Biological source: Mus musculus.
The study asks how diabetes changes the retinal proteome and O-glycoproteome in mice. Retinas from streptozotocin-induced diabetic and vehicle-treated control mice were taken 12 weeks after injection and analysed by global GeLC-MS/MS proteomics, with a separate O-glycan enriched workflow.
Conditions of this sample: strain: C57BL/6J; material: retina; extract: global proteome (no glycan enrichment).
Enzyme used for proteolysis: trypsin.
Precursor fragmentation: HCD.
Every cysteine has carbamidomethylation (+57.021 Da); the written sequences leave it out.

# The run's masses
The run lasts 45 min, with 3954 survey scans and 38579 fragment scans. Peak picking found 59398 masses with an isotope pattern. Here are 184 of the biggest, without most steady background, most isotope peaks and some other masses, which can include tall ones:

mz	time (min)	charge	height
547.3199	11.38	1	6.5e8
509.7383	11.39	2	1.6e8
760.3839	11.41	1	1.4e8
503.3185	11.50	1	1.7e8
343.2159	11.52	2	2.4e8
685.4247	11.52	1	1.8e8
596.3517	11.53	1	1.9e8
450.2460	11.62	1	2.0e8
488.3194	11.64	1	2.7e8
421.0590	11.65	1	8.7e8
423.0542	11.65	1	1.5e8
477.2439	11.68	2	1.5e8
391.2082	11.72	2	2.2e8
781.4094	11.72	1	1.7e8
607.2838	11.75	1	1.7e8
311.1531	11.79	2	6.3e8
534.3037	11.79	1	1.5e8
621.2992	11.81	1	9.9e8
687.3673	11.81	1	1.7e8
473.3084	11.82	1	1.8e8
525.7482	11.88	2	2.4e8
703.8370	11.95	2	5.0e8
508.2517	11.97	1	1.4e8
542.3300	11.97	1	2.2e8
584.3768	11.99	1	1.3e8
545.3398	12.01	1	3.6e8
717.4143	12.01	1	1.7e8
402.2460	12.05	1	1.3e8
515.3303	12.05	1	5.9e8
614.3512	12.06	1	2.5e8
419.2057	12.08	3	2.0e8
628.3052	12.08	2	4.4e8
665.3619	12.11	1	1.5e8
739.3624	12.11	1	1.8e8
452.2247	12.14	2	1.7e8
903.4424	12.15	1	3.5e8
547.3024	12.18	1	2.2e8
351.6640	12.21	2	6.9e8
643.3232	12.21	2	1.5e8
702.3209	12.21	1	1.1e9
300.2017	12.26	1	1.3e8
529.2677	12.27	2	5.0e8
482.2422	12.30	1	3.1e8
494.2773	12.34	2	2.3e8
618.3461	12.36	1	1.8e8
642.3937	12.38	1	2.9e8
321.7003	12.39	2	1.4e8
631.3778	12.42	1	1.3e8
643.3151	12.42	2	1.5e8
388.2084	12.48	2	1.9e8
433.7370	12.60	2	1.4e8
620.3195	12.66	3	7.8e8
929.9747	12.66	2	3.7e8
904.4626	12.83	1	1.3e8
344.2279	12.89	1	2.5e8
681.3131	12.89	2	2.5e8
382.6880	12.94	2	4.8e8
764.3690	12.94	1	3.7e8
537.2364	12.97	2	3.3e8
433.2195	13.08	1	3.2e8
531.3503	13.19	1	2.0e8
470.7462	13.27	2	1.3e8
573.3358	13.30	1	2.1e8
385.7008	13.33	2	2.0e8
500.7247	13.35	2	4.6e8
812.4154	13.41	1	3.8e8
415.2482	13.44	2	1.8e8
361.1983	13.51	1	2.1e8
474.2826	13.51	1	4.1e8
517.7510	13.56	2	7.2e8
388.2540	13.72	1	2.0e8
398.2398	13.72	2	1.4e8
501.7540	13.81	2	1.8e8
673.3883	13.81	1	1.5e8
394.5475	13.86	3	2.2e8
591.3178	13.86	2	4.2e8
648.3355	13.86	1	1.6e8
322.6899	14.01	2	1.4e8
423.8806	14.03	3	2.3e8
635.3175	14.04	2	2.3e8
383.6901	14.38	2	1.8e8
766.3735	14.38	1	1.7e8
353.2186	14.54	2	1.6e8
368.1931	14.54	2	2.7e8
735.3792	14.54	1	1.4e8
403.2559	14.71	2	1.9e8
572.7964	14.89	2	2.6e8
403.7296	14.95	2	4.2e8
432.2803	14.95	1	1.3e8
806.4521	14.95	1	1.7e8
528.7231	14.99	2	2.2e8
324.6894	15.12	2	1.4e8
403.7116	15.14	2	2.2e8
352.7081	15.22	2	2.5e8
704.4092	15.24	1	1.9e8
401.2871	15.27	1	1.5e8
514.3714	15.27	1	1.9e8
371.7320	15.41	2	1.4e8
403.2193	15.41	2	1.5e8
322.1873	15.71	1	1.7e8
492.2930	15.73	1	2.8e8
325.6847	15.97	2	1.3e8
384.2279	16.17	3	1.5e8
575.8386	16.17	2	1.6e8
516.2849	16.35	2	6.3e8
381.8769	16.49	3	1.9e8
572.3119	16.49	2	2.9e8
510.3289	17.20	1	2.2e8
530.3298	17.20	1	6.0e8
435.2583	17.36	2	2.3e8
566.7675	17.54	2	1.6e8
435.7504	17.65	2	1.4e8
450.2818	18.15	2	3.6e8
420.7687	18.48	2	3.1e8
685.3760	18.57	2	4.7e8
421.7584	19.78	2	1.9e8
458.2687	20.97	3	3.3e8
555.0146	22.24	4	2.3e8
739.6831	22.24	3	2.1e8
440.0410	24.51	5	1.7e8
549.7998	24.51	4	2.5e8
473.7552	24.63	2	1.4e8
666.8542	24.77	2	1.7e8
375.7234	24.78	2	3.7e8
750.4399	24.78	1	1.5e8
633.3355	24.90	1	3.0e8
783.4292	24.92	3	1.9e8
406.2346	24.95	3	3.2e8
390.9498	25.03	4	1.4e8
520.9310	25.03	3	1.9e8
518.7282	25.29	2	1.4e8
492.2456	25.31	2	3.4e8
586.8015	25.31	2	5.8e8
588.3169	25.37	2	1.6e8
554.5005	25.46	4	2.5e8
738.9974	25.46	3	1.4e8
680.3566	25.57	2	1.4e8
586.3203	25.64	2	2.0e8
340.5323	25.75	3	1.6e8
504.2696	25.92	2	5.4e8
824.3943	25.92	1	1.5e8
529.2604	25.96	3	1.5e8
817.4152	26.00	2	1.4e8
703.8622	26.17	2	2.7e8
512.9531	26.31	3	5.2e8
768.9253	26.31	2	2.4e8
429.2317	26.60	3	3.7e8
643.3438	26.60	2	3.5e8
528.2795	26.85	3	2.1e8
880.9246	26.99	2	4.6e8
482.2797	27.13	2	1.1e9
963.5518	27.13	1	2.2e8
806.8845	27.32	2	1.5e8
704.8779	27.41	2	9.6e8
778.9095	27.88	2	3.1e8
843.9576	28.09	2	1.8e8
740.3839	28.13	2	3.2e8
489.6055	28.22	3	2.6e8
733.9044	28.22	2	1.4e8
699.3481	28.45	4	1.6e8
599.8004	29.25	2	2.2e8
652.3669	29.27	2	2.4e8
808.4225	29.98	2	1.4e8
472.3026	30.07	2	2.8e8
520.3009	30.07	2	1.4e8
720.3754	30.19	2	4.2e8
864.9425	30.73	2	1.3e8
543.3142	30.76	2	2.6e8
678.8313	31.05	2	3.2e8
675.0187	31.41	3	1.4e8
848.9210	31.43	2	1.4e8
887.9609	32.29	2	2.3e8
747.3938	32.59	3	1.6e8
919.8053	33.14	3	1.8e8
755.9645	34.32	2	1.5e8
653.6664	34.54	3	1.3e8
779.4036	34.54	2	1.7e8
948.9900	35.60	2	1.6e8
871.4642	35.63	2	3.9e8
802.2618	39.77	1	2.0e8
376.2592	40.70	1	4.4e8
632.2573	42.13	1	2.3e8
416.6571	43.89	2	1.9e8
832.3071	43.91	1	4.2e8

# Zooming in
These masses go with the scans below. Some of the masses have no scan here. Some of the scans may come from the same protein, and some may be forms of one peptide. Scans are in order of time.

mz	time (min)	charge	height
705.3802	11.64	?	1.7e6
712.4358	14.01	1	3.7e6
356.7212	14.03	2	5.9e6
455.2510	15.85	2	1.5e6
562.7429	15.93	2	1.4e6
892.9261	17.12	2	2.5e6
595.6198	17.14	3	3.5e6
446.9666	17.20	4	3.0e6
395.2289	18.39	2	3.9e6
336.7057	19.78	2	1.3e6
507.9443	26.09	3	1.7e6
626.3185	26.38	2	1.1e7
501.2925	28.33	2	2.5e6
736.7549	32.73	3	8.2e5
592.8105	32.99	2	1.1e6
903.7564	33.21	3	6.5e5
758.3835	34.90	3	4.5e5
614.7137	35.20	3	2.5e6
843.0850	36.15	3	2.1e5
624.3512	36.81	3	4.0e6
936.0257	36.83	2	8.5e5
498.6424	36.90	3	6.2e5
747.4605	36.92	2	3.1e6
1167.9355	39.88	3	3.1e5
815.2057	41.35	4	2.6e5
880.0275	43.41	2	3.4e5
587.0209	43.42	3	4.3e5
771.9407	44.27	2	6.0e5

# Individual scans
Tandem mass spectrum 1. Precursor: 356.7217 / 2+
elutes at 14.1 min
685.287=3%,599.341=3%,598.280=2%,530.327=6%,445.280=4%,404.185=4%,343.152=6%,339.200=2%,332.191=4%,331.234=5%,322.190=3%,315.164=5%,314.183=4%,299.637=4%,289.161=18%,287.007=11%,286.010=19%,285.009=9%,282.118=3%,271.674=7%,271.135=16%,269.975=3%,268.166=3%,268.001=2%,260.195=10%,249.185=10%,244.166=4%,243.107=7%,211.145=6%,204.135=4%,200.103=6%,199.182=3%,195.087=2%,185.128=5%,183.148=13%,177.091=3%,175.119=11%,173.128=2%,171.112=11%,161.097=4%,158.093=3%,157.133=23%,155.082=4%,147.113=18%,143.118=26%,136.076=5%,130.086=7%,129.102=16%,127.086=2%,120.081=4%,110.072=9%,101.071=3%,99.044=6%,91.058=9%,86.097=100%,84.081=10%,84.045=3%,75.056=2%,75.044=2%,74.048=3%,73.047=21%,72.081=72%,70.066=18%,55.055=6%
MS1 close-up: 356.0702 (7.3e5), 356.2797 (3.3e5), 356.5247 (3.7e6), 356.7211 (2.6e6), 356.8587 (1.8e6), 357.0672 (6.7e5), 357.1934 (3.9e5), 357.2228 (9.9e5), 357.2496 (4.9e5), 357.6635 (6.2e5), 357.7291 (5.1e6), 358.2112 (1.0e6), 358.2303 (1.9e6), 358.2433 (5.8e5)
Putative peptide: LGPLQGK (99%)
Peaks accounted for:
- imm(P), 70.066
- imm(Q-NH3), 84.045
- imm(K-NH3), 84.081
- imm(L/I), 86.097
- imm(Q), 101.071
- y1-H2O, 129.102
- y1-NH3, 130.086
- a2, 143.118
- y1, 147.113
- b2, 171.112
- y2, 204.135
- b3, 268.166
- y3-H2O, 314.183
- y3-NH3, 315.164
- y3, 332.191
- int PLQ, 339.200
- y4, 445.280
- y6, 599.341

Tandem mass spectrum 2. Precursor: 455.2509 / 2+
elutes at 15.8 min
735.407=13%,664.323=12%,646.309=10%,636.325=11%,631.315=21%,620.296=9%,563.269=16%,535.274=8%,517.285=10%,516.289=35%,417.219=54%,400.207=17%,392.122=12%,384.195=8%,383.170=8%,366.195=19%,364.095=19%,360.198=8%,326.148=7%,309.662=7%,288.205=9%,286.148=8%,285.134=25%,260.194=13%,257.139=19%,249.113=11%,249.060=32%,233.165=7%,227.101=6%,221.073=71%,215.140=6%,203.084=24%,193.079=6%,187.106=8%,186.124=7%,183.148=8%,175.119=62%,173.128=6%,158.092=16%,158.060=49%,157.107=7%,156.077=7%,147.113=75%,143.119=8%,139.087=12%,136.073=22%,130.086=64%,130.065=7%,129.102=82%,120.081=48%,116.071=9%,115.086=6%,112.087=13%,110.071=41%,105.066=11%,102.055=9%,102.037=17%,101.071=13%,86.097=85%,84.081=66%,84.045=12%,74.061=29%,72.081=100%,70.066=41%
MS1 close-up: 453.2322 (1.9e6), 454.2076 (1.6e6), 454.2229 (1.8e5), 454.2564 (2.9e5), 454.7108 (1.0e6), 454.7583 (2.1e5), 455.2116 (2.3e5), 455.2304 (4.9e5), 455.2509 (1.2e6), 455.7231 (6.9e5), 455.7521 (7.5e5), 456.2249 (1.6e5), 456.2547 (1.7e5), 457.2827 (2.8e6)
Putative peptide: RWGYTVK (95%)
Peaks accounted for:
- imm(V), 72.081
- imm(T), 74.061
- imm(K-NH3), 84.081
- imm(R-NH3), 112.087
- y1-H2O, 129.102
- y1-NH3, 130.086
- imm(Y), 136.073
- y1, 147.113
- b3, 400.207
- a4, 535.274
- b4, 563.269
- a5, 636.325
- b5-H2O, 646.309
- b5, 664.323

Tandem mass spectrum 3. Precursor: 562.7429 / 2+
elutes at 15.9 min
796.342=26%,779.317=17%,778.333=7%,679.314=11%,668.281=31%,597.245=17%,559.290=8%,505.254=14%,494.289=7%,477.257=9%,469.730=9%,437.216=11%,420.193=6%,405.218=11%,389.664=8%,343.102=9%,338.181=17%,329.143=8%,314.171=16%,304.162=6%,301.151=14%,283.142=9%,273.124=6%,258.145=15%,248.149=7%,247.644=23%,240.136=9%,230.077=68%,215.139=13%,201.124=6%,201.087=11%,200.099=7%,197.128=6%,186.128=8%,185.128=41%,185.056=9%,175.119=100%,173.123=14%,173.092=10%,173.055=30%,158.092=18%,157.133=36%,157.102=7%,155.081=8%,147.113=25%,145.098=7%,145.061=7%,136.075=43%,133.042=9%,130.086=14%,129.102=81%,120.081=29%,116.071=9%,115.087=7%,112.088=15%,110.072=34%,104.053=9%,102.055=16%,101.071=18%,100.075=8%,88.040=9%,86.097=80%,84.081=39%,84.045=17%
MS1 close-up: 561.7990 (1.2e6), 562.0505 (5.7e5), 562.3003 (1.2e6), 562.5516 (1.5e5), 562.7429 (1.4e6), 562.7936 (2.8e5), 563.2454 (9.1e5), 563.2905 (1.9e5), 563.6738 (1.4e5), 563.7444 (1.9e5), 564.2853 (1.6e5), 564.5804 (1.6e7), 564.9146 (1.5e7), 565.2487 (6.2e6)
Putative peptide: DGGVQACFDR (99%)
Peaks accounted for:
- imm(Q-NH3), 84.045
- a1, 88.040
- imm(Q), 101.071
- imm(R-NH3), 112.088
- imm(F), 120.081
- imm(C(cam)), 133.042
- a2, 145.061
- y1-NH3, 158.092
- b2, 173.055
- y1, 175.119
- b3, 230.077
- a4, 301.151
- b4, 329.143
- y6-H2O(2+), 389.664
- y3, 437.216
- y4, 597.245
- y5, 668.281
- y6-H2O, 778.333
- y6-NH3, 779.317
- y6, 796.342

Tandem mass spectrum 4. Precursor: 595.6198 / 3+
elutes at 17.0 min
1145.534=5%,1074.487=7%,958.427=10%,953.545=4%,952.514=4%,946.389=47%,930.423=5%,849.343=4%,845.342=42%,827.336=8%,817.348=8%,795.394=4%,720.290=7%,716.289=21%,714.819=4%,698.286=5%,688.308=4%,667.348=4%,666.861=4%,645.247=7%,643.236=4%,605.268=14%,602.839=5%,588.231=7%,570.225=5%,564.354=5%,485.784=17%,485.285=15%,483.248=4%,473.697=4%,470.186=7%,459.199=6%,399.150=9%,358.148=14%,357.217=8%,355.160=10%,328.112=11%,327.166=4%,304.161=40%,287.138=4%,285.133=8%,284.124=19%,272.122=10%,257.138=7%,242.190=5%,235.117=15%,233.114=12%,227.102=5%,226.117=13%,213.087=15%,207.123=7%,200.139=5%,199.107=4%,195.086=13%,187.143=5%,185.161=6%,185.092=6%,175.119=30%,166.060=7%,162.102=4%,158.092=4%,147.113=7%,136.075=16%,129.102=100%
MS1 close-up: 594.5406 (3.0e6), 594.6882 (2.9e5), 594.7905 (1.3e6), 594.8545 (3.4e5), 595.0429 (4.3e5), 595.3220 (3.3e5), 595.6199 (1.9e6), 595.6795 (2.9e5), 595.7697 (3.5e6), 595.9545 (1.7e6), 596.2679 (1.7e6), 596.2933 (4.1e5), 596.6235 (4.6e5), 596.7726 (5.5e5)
Putative peptide: IKDPDAAKPEDWDER (99%)
Peaks accounted for:
- y1-NH3, 158.092
- y1, 175.119
- b2, 242.190
- int PDA, 284.124
- y2-NH3, 287.138
- y2, 304.161
- int DPD, 328.112
- int PDAA, 355.160
- b3, 357.217
- int DPDA, 399.150
- y7(2+), 473.697
- y4-NH3, 588.231
- y4, 605.268
- int PEDWD, 643.236
- y12(2+), 714.819
- y5, 720.290
- y6, 849.343
- y7, 946.389
- y8, 1074.487
- y9, 1145.534

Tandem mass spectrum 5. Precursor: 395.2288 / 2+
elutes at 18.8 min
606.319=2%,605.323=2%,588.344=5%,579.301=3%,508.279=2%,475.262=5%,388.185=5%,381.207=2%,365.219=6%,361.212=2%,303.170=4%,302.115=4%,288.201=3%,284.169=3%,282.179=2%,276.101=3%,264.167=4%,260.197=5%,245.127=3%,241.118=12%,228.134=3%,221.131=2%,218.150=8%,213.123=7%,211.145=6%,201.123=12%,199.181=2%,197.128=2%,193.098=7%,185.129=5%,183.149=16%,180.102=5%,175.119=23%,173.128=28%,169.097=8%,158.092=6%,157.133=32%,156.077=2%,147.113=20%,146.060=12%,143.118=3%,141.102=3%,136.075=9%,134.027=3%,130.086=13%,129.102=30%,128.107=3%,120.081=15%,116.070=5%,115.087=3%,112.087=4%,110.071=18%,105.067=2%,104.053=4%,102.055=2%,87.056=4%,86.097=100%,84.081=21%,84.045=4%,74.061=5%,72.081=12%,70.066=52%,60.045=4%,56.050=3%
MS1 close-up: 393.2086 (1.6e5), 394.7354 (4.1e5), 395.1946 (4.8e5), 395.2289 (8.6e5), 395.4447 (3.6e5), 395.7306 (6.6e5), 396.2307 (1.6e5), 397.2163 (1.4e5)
Putative peptide: KENSALK (35%)
Peaks accounted for:
- imm(S), 60.045
- imm(E-H2O), 84.045
- imm(K-NH3), 84.081
- imm(L/I), 86.097
- imm(N), 87.056
- imm(E), 102.055
- y1-H2O, 129.102
- y1-NH3, 130.086
- y1, 147.113
- y4-NH3(2+), 201.123
- b2-NH3, 241.118
- y2, 260.197

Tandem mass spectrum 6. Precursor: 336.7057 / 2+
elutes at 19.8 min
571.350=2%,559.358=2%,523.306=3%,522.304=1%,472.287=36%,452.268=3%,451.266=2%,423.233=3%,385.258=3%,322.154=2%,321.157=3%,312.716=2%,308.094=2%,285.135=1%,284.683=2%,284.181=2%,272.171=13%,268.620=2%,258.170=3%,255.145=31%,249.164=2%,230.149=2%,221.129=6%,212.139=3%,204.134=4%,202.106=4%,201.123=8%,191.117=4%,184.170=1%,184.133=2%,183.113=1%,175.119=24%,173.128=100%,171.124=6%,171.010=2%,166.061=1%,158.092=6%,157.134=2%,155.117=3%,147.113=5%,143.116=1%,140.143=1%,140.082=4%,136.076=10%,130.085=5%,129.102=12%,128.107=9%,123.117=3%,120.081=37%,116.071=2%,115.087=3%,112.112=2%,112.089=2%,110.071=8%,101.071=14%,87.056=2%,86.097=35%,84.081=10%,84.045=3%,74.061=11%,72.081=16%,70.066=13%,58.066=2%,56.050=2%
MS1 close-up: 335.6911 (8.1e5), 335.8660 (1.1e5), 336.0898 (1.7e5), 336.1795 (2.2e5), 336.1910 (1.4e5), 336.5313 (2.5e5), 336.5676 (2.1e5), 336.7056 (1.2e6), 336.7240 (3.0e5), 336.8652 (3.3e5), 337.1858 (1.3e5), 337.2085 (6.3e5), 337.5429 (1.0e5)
Putative peptide: not identified

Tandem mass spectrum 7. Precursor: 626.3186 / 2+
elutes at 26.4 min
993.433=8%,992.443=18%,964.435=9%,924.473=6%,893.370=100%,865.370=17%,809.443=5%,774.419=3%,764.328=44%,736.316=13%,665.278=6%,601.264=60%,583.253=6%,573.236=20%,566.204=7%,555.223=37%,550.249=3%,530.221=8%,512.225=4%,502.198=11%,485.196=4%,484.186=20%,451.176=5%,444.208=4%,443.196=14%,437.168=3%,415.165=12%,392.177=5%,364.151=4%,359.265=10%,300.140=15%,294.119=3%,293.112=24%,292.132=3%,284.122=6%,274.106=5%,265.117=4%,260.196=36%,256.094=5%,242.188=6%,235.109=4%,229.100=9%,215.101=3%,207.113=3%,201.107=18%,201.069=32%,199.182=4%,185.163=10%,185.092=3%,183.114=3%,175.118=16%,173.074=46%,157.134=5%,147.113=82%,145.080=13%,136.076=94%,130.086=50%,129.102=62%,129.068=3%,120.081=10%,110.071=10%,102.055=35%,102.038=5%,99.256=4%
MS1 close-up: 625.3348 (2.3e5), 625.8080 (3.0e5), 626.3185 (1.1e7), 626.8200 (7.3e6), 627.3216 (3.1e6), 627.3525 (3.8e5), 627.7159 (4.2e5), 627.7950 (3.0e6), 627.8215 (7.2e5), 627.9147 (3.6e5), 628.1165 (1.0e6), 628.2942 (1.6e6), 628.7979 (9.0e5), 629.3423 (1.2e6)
Putative peptide: M[Oxidation]VVD[Dehydrated]SAYEVIK (40%)
Peaks accounted for:
- imm(E), 102.055
- y1-H2O, 129.102
- y1-NH3, 130.086
- imm(Y), 136.076
- y1, 147.113
- b2-CH4SO, 183.114
- int AY-CO, 207.113
- b2-H2O, 229.100
- int AY, 235.109
- y2-H2O, 242.188
- int D[Dehydrated]SA, 256.094
- y2, 260.196
- int YE-CO, 265.117
- int VD[Dehydrated]S, 284.122
- int YE, 293.112
- y3, 359.265
- int AYE, 364.151
- b4, 443.196
- b6-H2O, 583.253
- b6, 601.264
- b7, 764.328
- y7, 809.443
- a8, 865.370
- b8, 893.370
- b9, 992.443

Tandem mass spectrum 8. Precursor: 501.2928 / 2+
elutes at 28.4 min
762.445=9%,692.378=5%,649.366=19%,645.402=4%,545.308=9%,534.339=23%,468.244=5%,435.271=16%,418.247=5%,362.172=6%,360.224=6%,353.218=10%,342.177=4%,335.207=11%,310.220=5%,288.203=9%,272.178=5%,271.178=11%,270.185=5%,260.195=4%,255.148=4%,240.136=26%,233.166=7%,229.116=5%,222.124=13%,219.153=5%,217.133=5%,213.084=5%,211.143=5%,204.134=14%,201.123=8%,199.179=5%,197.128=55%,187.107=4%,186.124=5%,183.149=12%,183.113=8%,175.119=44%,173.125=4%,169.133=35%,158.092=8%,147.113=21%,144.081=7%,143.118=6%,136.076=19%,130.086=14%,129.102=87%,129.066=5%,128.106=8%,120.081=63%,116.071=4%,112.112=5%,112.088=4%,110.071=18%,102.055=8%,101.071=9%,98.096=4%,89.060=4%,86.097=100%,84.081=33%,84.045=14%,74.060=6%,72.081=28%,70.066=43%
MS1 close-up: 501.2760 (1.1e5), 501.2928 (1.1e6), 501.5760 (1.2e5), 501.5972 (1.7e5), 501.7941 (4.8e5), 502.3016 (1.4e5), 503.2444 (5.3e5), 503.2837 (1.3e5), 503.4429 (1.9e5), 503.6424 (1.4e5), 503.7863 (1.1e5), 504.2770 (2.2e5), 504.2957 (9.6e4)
Putative peptide: [Gln->pyro-Glu]-QKLDVFIR (99%)
Peaks accounted for:
- imm(V), 72.081
- a1, 84.045
- imm(K-NH3), 84.081
- imm(L/I), 86.097
- imm(Q), 101.071
- imm(R-NH3), 112.088
- imm(F), 120.081
- y1-NH3, 158.092
- y1, 175.119
- b2-H2O, 222.124
- b2, 240.136
- y2-NH3, 271.178
- y2, 288.203
- b3-H2O, 335.207
- b3, 353.218
- int DVF, 362.172
- y3-NH3, 418.247
- y3, 435.271
- b4, 468.244
- y4, 534.339
- y5, 649.366
- y6, 762.445

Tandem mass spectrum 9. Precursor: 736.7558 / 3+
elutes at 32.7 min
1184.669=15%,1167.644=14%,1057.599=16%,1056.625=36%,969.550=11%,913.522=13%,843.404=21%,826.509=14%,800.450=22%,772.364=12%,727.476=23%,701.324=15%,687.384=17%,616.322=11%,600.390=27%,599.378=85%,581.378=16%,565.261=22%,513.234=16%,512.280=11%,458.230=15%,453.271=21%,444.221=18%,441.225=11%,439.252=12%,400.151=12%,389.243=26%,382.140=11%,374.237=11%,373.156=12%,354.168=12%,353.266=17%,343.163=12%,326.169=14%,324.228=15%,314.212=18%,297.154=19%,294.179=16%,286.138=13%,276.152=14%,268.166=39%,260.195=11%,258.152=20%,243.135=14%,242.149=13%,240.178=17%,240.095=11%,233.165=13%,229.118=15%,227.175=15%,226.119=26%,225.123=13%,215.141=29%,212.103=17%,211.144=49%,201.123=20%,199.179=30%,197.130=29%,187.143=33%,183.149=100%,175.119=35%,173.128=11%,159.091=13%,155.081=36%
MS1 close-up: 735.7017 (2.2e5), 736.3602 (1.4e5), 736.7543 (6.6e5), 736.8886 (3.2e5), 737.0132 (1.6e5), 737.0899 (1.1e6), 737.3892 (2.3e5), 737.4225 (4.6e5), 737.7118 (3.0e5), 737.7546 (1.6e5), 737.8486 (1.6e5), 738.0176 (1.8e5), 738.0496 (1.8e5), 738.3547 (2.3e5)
Putative peptide: IGPILDNSTLQSE[Methyl]VKPILEK (40%)
Peaks accounted for:
- b3, 268.166
- y2, 276.152
- int PIL, 324.228
- int LDN, 343.163
- y3, 389.243
- int PILD, 439.252
- int PILE, 453.271
- y5, 599.378
- y6, 727.476
- y14(2+), 800.450
- y9, 1056.625
- y10-NH3, 1167.644
- y10, 1184.669

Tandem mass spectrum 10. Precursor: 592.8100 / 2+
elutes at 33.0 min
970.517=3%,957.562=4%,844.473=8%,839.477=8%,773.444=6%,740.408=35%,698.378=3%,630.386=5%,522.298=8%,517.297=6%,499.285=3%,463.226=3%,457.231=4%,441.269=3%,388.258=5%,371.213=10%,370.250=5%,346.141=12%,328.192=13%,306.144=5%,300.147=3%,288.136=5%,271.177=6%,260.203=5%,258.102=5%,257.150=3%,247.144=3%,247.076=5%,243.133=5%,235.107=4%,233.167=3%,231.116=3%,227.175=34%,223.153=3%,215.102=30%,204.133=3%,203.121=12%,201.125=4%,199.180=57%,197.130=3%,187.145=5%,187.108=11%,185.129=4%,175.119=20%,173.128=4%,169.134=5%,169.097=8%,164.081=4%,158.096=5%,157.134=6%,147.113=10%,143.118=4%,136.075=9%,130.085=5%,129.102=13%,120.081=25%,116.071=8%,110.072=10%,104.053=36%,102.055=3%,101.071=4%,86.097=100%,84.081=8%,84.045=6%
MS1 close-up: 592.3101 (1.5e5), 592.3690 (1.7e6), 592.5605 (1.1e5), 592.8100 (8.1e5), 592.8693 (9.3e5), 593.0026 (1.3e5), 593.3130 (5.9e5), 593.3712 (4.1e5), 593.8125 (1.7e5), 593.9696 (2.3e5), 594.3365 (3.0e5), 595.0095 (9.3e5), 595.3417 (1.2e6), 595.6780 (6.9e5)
Putative peptide: none found

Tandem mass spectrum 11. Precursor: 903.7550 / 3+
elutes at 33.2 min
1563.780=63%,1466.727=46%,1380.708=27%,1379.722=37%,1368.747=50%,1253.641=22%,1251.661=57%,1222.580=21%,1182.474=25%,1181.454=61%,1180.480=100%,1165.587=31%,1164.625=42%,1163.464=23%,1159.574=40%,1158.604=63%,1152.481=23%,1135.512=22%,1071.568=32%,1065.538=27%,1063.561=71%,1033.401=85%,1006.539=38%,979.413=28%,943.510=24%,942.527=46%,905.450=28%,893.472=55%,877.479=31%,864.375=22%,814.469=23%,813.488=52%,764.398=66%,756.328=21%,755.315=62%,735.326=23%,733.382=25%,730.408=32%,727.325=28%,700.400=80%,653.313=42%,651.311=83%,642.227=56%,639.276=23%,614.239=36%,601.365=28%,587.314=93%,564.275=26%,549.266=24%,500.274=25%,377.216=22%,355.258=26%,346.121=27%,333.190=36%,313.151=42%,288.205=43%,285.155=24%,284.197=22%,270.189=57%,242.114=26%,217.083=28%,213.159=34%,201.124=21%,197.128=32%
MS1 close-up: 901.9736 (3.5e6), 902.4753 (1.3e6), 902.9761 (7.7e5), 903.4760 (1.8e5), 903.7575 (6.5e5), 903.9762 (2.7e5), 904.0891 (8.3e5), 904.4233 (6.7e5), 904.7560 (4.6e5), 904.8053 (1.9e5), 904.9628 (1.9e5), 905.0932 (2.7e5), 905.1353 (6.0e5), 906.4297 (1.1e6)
Putative peptide: NTCEHIYDFPPLSEELISEM[Oxidation]IR (99%)
Peaks accounted for:
- y2, 288.205
- int SEE, 346.121
- y4, 564.275
- y5-CH4SO, 587.314
- a5, 614.239
- b10(2+), 639.276
- b5, 642.227
- y5, 651.311
- int PPLSEE, 653.313
- y6-CH4SO, 700.400
- b12-H2O(2+), 735.326
- b6, 755.315
- y6, 764.398
- y7-CH4SO, 813.488
- y7, 877.479
- y8, 1006.539
- b8, 1033.401
- a9, 1152.481
- y10-CH4SO, 1158.604
- b9-NH3, 1163.464
- b9, 1180.480
- y10, 1222.580
Probably mixed in: VLGILAM[Oxidation]IDEGETDWK/2 at m/z 903.45, with b2 213.159, y2 333.190, y4 549.266, y7 864.375, b9 942.527, b10 1071.568

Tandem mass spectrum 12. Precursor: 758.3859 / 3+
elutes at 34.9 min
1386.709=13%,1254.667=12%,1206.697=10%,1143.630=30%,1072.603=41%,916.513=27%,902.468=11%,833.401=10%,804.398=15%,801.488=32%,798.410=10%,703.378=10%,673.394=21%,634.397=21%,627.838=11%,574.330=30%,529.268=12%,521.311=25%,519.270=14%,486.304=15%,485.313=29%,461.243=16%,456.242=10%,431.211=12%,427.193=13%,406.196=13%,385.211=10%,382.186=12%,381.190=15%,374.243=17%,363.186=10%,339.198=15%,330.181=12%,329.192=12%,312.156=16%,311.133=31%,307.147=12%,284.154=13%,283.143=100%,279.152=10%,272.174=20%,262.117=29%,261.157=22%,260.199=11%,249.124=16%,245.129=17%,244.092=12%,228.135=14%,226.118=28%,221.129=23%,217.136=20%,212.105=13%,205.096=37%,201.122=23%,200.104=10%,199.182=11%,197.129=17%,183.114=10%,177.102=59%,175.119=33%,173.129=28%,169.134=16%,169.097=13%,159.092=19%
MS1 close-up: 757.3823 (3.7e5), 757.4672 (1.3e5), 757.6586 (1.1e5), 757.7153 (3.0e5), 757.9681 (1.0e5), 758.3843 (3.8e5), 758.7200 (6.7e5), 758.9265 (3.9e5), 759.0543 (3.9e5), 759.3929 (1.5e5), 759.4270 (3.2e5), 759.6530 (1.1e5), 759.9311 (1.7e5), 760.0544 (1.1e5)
Putative peptide: GFGFVTFMDQAGVDKVLAQSR (99%)
Peaks accounted for:
- y1, 175.119
- a2, 177.102
- b2, 205.096
- b3, 262.117
- y5-NH3(2+), 279.152
- y4, 461.243
- y5, 574.330
- y12-NH3(2+), 627.838
- y6, 673.394
- y7, 801.488
- y8, 916.513
- y10, 1072.603
- y11, 1143.630
- y12-NH3, 1254.667

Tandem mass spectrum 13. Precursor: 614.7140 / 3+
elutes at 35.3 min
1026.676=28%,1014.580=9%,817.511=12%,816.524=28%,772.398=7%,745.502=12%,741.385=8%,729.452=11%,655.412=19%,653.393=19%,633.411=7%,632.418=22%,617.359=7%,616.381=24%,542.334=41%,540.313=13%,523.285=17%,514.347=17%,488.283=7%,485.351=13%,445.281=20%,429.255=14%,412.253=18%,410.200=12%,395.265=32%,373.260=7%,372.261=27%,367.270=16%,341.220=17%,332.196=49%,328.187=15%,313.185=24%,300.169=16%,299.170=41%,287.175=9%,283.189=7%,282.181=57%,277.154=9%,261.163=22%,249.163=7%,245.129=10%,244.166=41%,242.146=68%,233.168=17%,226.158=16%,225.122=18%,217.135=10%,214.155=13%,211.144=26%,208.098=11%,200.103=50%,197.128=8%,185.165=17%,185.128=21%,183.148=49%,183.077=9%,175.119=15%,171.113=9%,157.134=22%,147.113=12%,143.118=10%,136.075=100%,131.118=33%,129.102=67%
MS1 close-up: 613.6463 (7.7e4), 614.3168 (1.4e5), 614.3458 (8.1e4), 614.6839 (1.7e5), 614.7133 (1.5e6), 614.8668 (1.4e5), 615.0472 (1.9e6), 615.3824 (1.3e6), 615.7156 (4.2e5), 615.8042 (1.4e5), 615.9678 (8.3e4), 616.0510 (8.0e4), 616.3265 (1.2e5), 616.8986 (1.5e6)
Putative peptide: LQVAQLYPIAIFIKPK (99%)
Peaks accounted for:
- y1-H2O, 129.102
- imm(Y), 136.075
- y1, 147.113
- a2, 214.155
- b2-NH3, 225.122
- y2-H2O, 226.158
- b2, 242.146
- y2, 244.166
- int PIA, 282.181
- int QVA, 299.170
- int AQL, 313.185
- int AIF, 332.196
- b3, 341.220
- y3, 372.261
- int PIAI, 395.265
- b4, 412.253
- int IAIF, 445.281
- y4, 485.351
- b5-NH3, 523.285
- b5, 540.313
- int PIAIF, 542.334
- y5, 632.418
- b6, 653.393
- y6, 745.502
- y7, 816.524
- y9, 1026.676

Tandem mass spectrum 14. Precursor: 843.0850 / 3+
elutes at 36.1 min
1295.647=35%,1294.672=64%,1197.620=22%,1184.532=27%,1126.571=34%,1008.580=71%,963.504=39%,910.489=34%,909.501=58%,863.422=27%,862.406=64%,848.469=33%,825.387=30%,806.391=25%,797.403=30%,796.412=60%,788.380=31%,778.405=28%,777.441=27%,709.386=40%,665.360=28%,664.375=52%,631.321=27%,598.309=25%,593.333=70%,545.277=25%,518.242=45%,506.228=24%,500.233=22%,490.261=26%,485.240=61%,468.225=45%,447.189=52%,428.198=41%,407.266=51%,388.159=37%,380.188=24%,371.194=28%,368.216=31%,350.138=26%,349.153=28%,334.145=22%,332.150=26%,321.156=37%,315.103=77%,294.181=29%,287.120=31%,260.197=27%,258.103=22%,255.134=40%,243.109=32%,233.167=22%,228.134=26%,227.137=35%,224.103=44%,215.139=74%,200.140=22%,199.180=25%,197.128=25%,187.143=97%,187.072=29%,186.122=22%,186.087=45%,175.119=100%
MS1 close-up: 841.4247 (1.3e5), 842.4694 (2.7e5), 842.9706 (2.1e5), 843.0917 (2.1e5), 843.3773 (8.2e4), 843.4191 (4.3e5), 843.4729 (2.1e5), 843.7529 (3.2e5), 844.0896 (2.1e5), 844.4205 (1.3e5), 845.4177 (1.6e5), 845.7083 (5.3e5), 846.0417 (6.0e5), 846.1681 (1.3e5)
Putative peptide: GQGVYLGMPGCLPAYDALAGEFIK (99%)
Peaks accounted for:
- b2, 186.087
- b3, 243.109
- y2, 260.197
- int AYD, 350.138
- int DALA, 371.194
- y3, 407.266
- int PGCL, 428.198
- int PAYD, 447.189
- y5, 593.333
- y6, 664.375
- y7, 777.441
- b8-H2O, 788.380
- b8, 806.391
- y9, 963.504
- y10, 1126.571
- y11, 1197.620
- y12, 1294.672

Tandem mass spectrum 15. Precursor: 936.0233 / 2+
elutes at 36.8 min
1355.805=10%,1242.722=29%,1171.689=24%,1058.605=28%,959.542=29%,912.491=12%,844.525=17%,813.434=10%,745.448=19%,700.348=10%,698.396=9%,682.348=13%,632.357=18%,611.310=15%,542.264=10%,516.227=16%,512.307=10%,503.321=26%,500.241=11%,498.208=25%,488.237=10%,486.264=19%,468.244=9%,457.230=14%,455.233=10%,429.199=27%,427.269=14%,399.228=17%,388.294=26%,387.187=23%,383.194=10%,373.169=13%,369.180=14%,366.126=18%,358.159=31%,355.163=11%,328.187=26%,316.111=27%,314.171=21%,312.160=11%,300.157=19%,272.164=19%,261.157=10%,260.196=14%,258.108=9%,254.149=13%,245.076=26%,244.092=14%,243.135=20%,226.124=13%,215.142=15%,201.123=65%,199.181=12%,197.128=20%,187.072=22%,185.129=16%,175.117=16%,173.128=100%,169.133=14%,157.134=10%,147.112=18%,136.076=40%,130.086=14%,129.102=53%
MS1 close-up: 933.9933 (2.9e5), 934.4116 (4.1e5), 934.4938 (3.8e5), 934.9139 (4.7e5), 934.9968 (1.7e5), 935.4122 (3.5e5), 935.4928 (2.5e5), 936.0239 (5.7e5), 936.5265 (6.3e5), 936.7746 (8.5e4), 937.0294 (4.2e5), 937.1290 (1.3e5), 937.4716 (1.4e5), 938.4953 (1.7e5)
Putative peptide: SLADELALVDVLEDKLK (99%)
Peaks accounted for:
- y1-H2O, 129.102
- y1-NH3, 130.086
- y1, 147.112
- int LA-CO, 157.134
- a2, 173.128
- int LA, 185.129
- int AD, 187.072
- b2, 201.123
- int EL, 243.135
- int DE, 245.076
- b3-H2O, 254.149
- y2, 260.196
- b3, 272.164
- int LAD, 300.157
- int ELA, 314.171
- int ADE, 316.111
- int LVD, 328.187
- int EDK-H2O, 355.163
- int DEL, 358.159
- b4-H2O, 369.180
- int EDK, 373.169
- b4, 387.187
- y3, 388.294
- int LADE, 429.199
- int DVLE, 457.230
- a5, 488.237
- y4, 503.321
- b5, 516.227
- b6-H2O, 611.310
- y5, 632.357
- b7-H2O, 682.348
- b7, 700.348
- y6, 745.448
- b8, 813.434
- y7, 844.525
- b9, 912.491
- y8, 959.542
- y9, 1058.605
- y10, 1171.689
- y11, 1242.722
- y12, 1355.805

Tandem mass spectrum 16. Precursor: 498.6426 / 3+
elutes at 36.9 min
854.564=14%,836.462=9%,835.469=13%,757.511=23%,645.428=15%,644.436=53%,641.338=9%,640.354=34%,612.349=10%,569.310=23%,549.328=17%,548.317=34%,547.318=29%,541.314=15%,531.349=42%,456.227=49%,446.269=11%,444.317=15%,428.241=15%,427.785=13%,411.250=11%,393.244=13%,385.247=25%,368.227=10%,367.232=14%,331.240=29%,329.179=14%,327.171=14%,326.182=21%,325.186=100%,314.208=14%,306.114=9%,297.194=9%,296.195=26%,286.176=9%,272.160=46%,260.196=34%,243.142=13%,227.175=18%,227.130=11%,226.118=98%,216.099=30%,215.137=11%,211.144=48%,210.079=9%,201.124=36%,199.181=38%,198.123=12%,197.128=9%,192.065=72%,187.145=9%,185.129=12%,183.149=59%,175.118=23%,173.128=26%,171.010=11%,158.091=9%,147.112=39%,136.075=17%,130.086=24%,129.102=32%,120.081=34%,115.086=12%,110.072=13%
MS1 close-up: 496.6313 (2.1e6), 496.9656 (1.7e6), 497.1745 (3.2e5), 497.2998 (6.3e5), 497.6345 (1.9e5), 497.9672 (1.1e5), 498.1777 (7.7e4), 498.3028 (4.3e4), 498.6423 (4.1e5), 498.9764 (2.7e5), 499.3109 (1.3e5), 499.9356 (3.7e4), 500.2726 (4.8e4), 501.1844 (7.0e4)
Putative peptide: PQVMLAPLISIALK (99%)
Peaks accounted for:
- y1-H2O, 129.102
- y1-NH3, 130.086
- y1, 147.112
- a2, 198.123
- b2, 226.118
- y2, 260.196
- int SIA, 272.160
- a3, 297.194
- y3-NH3, 314.208
- b3, 325.186
- int ISIA, 385.247
- y8(2+), 427.785
- y4, 444.317
- b4, 456.227
- y5, 531.349
- a5, 541.314
- b5, 569.310
- a6, 612.349
- b6, 640.354
- y6, 644.436
- y7, 757.511
- y8, 854.564

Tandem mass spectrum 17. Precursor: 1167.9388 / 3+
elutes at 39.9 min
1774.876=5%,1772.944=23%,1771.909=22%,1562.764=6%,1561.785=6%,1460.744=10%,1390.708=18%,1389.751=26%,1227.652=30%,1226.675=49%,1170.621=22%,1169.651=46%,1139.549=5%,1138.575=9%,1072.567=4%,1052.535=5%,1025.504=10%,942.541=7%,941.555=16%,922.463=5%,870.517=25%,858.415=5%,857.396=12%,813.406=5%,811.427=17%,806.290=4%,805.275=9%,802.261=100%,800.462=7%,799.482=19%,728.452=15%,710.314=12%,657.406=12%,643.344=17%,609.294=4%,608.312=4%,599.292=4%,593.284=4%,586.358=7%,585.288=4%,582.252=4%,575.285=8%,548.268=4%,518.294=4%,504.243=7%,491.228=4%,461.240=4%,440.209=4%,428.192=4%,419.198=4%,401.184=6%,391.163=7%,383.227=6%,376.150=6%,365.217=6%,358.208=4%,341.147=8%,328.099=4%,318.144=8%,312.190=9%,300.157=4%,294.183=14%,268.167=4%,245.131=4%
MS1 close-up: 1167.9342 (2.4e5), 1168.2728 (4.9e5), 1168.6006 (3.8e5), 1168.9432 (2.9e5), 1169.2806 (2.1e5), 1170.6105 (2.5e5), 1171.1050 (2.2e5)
Putative peptide: SYTGLAPGYTYQFPAIPLTAYGPMAAAAAAAAVVR (90%)
Peaks accounted for:
- int PLT-H2O, 294.183
- int PLT, 312.190
- int PGY, 318.144
- int PLTA, 383.227
- b4-H2O, 391.163
- b5-H2O, 504.243
- b6-H2O, 575.285
- y6, 586.358
- b6, 593.284
- y7, 657.406
- int PGYTYQ, 710.314
- y8, 728.452
- y9, 799.482
- y10, 870.517
- y11, 941.555
- y13, 1169.651
- y14, 1226.675
- y15, 1389.751
- y16, 1460.744
- y17, 1561.785

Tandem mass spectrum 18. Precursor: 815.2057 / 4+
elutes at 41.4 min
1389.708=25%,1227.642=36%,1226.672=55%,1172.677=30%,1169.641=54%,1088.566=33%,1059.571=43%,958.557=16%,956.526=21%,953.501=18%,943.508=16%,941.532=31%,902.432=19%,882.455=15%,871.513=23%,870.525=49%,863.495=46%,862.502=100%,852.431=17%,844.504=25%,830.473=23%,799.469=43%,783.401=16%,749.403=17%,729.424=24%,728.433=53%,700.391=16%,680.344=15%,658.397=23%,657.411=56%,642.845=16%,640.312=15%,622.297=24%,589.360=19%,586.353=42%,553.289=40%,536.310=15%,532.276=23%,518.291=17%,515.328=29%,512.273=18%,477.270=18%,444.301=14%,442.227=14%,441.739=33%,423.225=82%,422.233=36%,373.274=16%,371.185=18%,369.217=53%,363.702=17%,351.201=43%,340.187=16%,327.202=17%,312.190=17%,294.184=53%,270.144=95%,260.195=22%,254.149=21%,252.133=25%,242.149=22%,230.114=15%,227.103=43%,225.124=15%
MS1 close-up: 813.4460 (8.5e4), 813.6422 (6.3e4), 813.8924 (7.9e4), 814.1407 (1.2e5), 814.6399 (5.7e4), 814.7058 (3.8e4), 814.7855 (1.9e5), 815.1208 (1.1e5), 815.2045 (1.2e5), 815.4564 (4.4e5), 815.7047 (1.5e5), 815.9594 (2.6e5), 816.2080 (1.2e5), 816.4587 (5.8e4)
Putative peptide: SPLPSAPVLPELTAIPLTAYGPMAAAAAAAAVVR (90%)
Peaks accounted for:
- int AAV, 242.149
- int PLT, 312.190
- int LPE, 340.187
- y4, 444.301
- int PELTA, 512.273
- y5, 515.328
- int PVLPE, 536.310
- b6, 553.289
- y7, 657.411
- y8, 728.433
- y9, 799.469
- b9-H2O, 844.504
- b9, 862.502
- y10, 870.525
- b10-H2O, 941.532
- y13, 1169.641
- y14, 1226.672
- y15, 1389.708

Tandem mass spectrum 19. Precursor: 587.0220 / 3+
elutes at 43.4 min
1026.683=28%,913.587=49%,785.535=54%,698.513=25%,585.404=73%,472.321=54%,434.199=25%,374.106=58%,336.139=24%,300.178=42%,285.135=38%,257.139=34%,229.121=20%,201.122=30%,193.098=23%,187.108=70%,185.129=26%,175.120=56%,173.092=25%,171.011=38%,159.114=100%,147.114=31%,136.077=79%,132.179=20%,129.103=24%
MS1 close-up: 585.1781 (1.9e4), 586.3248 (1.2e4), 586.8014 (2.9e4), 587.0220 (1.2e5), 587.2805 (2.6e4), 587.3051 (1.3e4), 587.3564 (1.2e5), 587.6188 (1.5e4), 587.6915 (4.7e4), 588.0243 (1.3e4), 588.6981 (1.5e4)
Putative peptide: SVIYGNVLQSILAIIR (90%)
Peaks accounted for:
- imm(Y), 136.077
- a2, 159.114
- y1, 175.120
- int LA, 185.129
- b2, 187.108
- int SI, 201.122
- y4, 472.321
- y5, 585.404
- y7, 785.535
- y8, 913.587
- y9, 1026.683

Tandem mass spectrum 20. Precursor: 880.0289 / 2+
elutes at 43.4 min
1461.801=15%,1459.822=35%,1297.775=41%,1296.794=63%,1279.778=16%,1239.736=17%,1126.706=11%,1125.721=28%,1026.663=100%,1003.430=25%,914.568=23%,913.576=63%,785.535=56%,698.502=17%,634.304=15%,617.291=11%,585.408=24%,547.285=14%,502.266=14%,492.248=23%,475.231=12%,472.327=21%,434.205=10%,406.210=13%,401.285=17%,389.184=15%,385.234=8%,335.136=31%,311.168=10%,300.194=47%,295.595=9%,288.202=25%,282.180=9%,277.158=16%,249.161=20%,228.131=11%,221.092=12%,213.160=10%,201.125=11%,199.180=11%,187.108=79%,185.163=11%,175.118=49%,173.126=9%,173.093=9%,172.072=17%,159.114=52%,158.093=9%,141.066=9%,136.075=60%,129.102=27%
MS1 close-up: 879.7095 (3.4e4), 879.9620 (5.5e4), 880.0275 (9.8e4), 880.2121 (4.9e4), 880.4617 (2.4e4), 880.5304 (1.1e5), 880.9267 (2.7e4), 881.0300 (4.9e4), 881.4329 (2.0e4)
Same neutral mass as scan 19, in a different charge state and at about the same time. Shared peaks include scan 19's b2, y1, y4, y5, y7, y8 and y9.
Putative peptide: SVIYGNVLQSILAIIR (99%)
Peaks accounted for:
- imm(Y), 136.075
- y1-NH3, 158.093
- a2, 159.114
- int GN, 172.072
- int SI-CO, 173.126
- y1, 175.118
- int VI-CO, 185.163
- b2, 187.108
- int SI, 201.125
- int VI, 213.160
- int YG, 221.092
- b3-H2O, 282.180
- y2, 288.202
- b3, 300.194
- int YGN, 335.136
- y3, 401.285
- int YGNV, 434.205
- y4, 472.327
- b5-H2O, 502.266
- y5, 585.408
- b6-NH3, 617.291
- y6, 698.502
- y7, 785.535
- y8, 913.576
- y9, 1026.663
- y10, 1125.721
- y12-NH3, 1279.778
- y12, 1296.794

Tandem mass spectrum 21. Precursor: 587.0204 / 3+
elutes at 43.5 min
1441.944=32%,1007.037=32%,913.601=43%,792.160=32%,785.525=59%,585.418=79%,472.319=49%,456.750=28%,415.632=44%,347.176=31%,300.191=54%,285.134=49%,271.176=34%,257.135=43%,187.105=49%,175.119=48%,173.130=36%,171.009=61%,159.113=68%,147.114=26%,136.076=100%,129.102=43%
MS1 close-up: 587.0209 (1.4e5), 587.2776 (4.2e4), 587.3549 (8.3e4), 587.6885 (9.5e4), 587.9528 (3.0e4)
Same neutral mass as scan 20, at another charge and at about the same time. Shared peaks include scan 20's b2, b3, y1, y4, y5 and y7.
Putative peptide: SVIYGNVLQSILAIIR (90%)
Peaks accounted for:
- imm(Y), 136.076
- a2, 159.113
- y1, 175.119
- b2, 187.105
- y2-NH3, 271.176
- b3, 300.191
- y4, 472.319
- y5, 585.418
- y7, 785.525
- y8, 913.601

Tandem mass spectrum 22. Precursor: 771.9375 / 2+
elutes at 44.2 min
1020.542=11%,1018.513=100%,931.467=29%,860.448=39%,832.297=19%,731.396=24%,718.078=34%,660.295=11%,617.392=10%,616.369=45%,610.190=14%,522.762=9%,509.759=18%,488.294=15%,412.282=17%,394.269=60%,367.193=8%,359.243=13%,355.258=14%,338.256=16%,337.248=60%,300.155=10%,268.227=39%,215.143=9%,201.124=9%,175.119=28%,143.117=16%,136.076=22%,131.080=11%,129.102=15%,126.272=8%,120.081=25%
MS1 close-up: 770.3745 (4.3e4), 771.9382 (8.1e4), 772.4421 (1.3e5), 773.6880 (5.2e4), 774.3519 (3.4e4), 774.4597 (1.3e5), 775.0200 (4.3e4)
Putative peptide: [Myristoyl]-GSGISAEDKELAR (85%)
Peaks accounted for:
- y1, 175.119
- int IS, 201.124
- b1, 268.227
- b2-H2O, 337.248
- b2, 355.258
- y3, 359.243
- b3-H2O, 394.269
- b3, 412.282
- y9(2+), 509.759
- y5, 616.369
- y6, 731.396
- y7, 860.448
- y8, 931.467
- y9, 1018.513

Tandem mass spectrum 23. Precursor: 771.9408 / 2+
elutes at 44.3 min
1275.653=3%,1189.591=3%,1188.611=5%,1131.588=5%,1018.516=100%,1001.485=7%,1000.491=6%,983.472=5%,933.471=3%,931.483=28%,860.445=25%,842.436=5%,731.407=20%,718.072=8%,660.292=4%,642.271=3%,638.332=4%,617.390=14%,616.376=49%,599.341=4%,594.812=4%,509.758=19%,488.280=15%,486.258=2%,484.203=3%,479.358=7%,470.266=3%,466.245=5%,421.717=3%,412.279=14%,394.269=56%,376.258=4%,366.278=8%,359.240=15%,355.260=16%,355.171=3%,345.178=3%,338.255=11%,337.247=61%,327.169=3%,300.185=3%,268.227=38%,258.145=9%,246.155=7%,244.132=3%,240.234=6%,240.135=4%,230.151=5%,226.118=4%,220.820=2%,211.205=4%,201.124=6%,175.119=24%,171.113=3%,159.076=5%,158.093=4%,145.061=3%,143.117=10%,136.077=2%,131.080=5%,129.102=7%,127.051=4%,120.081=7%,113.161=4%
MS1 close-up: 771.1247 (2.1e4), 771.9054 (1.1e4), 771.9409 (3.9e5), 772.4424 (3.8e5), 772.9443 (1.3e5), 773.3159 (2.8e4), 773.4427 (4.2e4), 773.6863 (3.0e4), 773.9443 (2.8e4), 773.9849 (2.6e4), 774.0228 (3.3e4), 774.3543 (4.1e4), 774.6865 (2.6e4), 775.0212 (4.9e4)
Same precursor as scan 22 and at about the same time. The peaks in common include that scan's y1, y3, y5, y6, y7, y8, y9 and y9(2+).
Putative peptide: [Myristoyl]-GSGISAEDKELAR (90%)
Peaks accounted for:
- int SG-H2O, 127.051
- int SA-CO, 131.080
- int GI-CO, 143.117
- int SG, 145.061
- y1-NH3, 158.093
- int SA, 159.076
- int GI, 171.113
- y1, 175.119
- int IS, 201.124
- int KE-CO, 230.151
- int KE-H2O, 240.135
- a1, 240.234
- y2, 246.155
- int KE, 258.145
- b1, 268.227
- b2-H2O, 337.247
- int SGIS, 345.178
- b2, 355.260
- y3, 359.240
- b3-H2O, 394.269
- b3, 412.279
- y7-H2O(2+), 421.717
- y8(2+), 466.245
- y4-H2O, 470.266
- int DKEL, 486.258
- y4, 488.280
- y9(2+), 509.758
- y11(2+), 594.812
- y5, 616.376
- y12(2+), 638.332
- y6, 731.407
- y7-H2O, 842.436
- y7, 860.445
- y8, 931.483
- y9-H2O, 1000.491
- y9-NH3, 1001.485
- y9, 1018.516
- y10, 1131.588
- y11, 1188.611
- y12, 1275.653

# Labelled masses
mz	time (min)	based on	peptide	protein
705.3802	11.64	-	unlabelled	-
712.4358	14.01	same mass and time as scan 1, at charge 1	LGPLQGK	Unc119
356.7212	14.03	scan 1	LGPLQGK	Unc119
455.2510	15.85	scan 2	RWGYTVK	Oat
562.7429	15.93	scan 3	DGGVQACFDR	Gnat2
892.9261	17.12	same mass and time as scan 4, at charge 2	IKDPDAAKPEDWDER	Calr
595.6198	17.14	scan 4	IKDPDAAKPEDWDER	Calr
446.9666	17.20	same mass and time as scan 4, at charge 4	IKDPDAAKPEDWDER	Calr
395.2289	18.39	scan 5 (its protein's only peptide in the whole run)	KENSALK (only a guess)	Cmc1, if the peptide is right (rests on one peptide)
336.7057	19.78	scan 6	unlabelled	-
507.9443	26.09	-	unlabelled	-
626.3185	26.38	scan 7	M[Oxidation]VVD[Dehydrated]SAYEVIK (only a guess)	Ldhb, if the peptide is right
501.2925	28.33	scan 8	[Gln->pyro-Glu]-QKLDVFIR	Pcmtd2
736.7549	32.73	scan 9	IGPILDNSTLQSE[Methyl]VKPILEK (only a guess)	Ppp2r1a, if the peptide is right
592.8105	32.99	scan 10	unlabelled	-
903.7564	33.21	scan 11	NTCEHIYDFPPLSEELISEM[Oxidation]IR	Unc119
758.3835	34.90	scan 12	GFGFVTFMDQAGVDKVLAQSR	Msi1
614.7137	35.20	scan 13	LQVAQLYPIAIFIKPK	Dlg2
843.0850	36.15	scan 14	GQGVYLGMPGCLPAYDALAGEFIK	Erp29
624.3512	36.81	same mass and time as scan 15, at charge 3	SLADELALVDVLEDKLK	Ldhb
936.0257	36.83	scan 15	SLADELALVDVLEDKLK	Ldhb
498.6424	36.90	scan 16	PQVMLAPLISIALK	Pgm1
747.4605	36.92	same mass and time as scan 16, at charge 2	PQVMLAPLISIALK	Pgm1
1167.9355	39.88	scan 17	SYTGLAPGYTYQFPAIPLTAYGPMAAAAAAAAVVR	a variant or close relative of Msi1
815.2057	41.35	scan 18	SPLPSAPVLPELTAIPLTAYGPMAAAAAAAAVVR	Msi1
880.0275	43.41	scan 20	SVIYGNVLQSILAIIR	Gnat2
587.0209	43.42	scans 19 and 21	SVIYGNVLQSILAIIR	Gnat2
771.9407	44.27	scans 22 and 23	[Myristoyl]-GSGISAEDKELAR	Gnat2

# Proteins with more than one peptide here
- Scans 1 and 11: 2 peptides of Protein unc-119 homolog A (Unc119, Q9Z2R6). These scans cover residues 51-57 and 188-209 of its 240 residues.
- Scans 3, 19, 20, 21, 22 and 23: 3 peptides of Guanine nucleotide-binding protein G(t) subunit alpha-2 (Gnat2, P50149). These scans cover residues 2-14, 71-86 and 133-142 of its 354 residues.
- Scans 12, 17 and 18: 3 peptides of RNA-binding protein Musashi homolog 1 (Msi1, Q61474) or of its close relatives.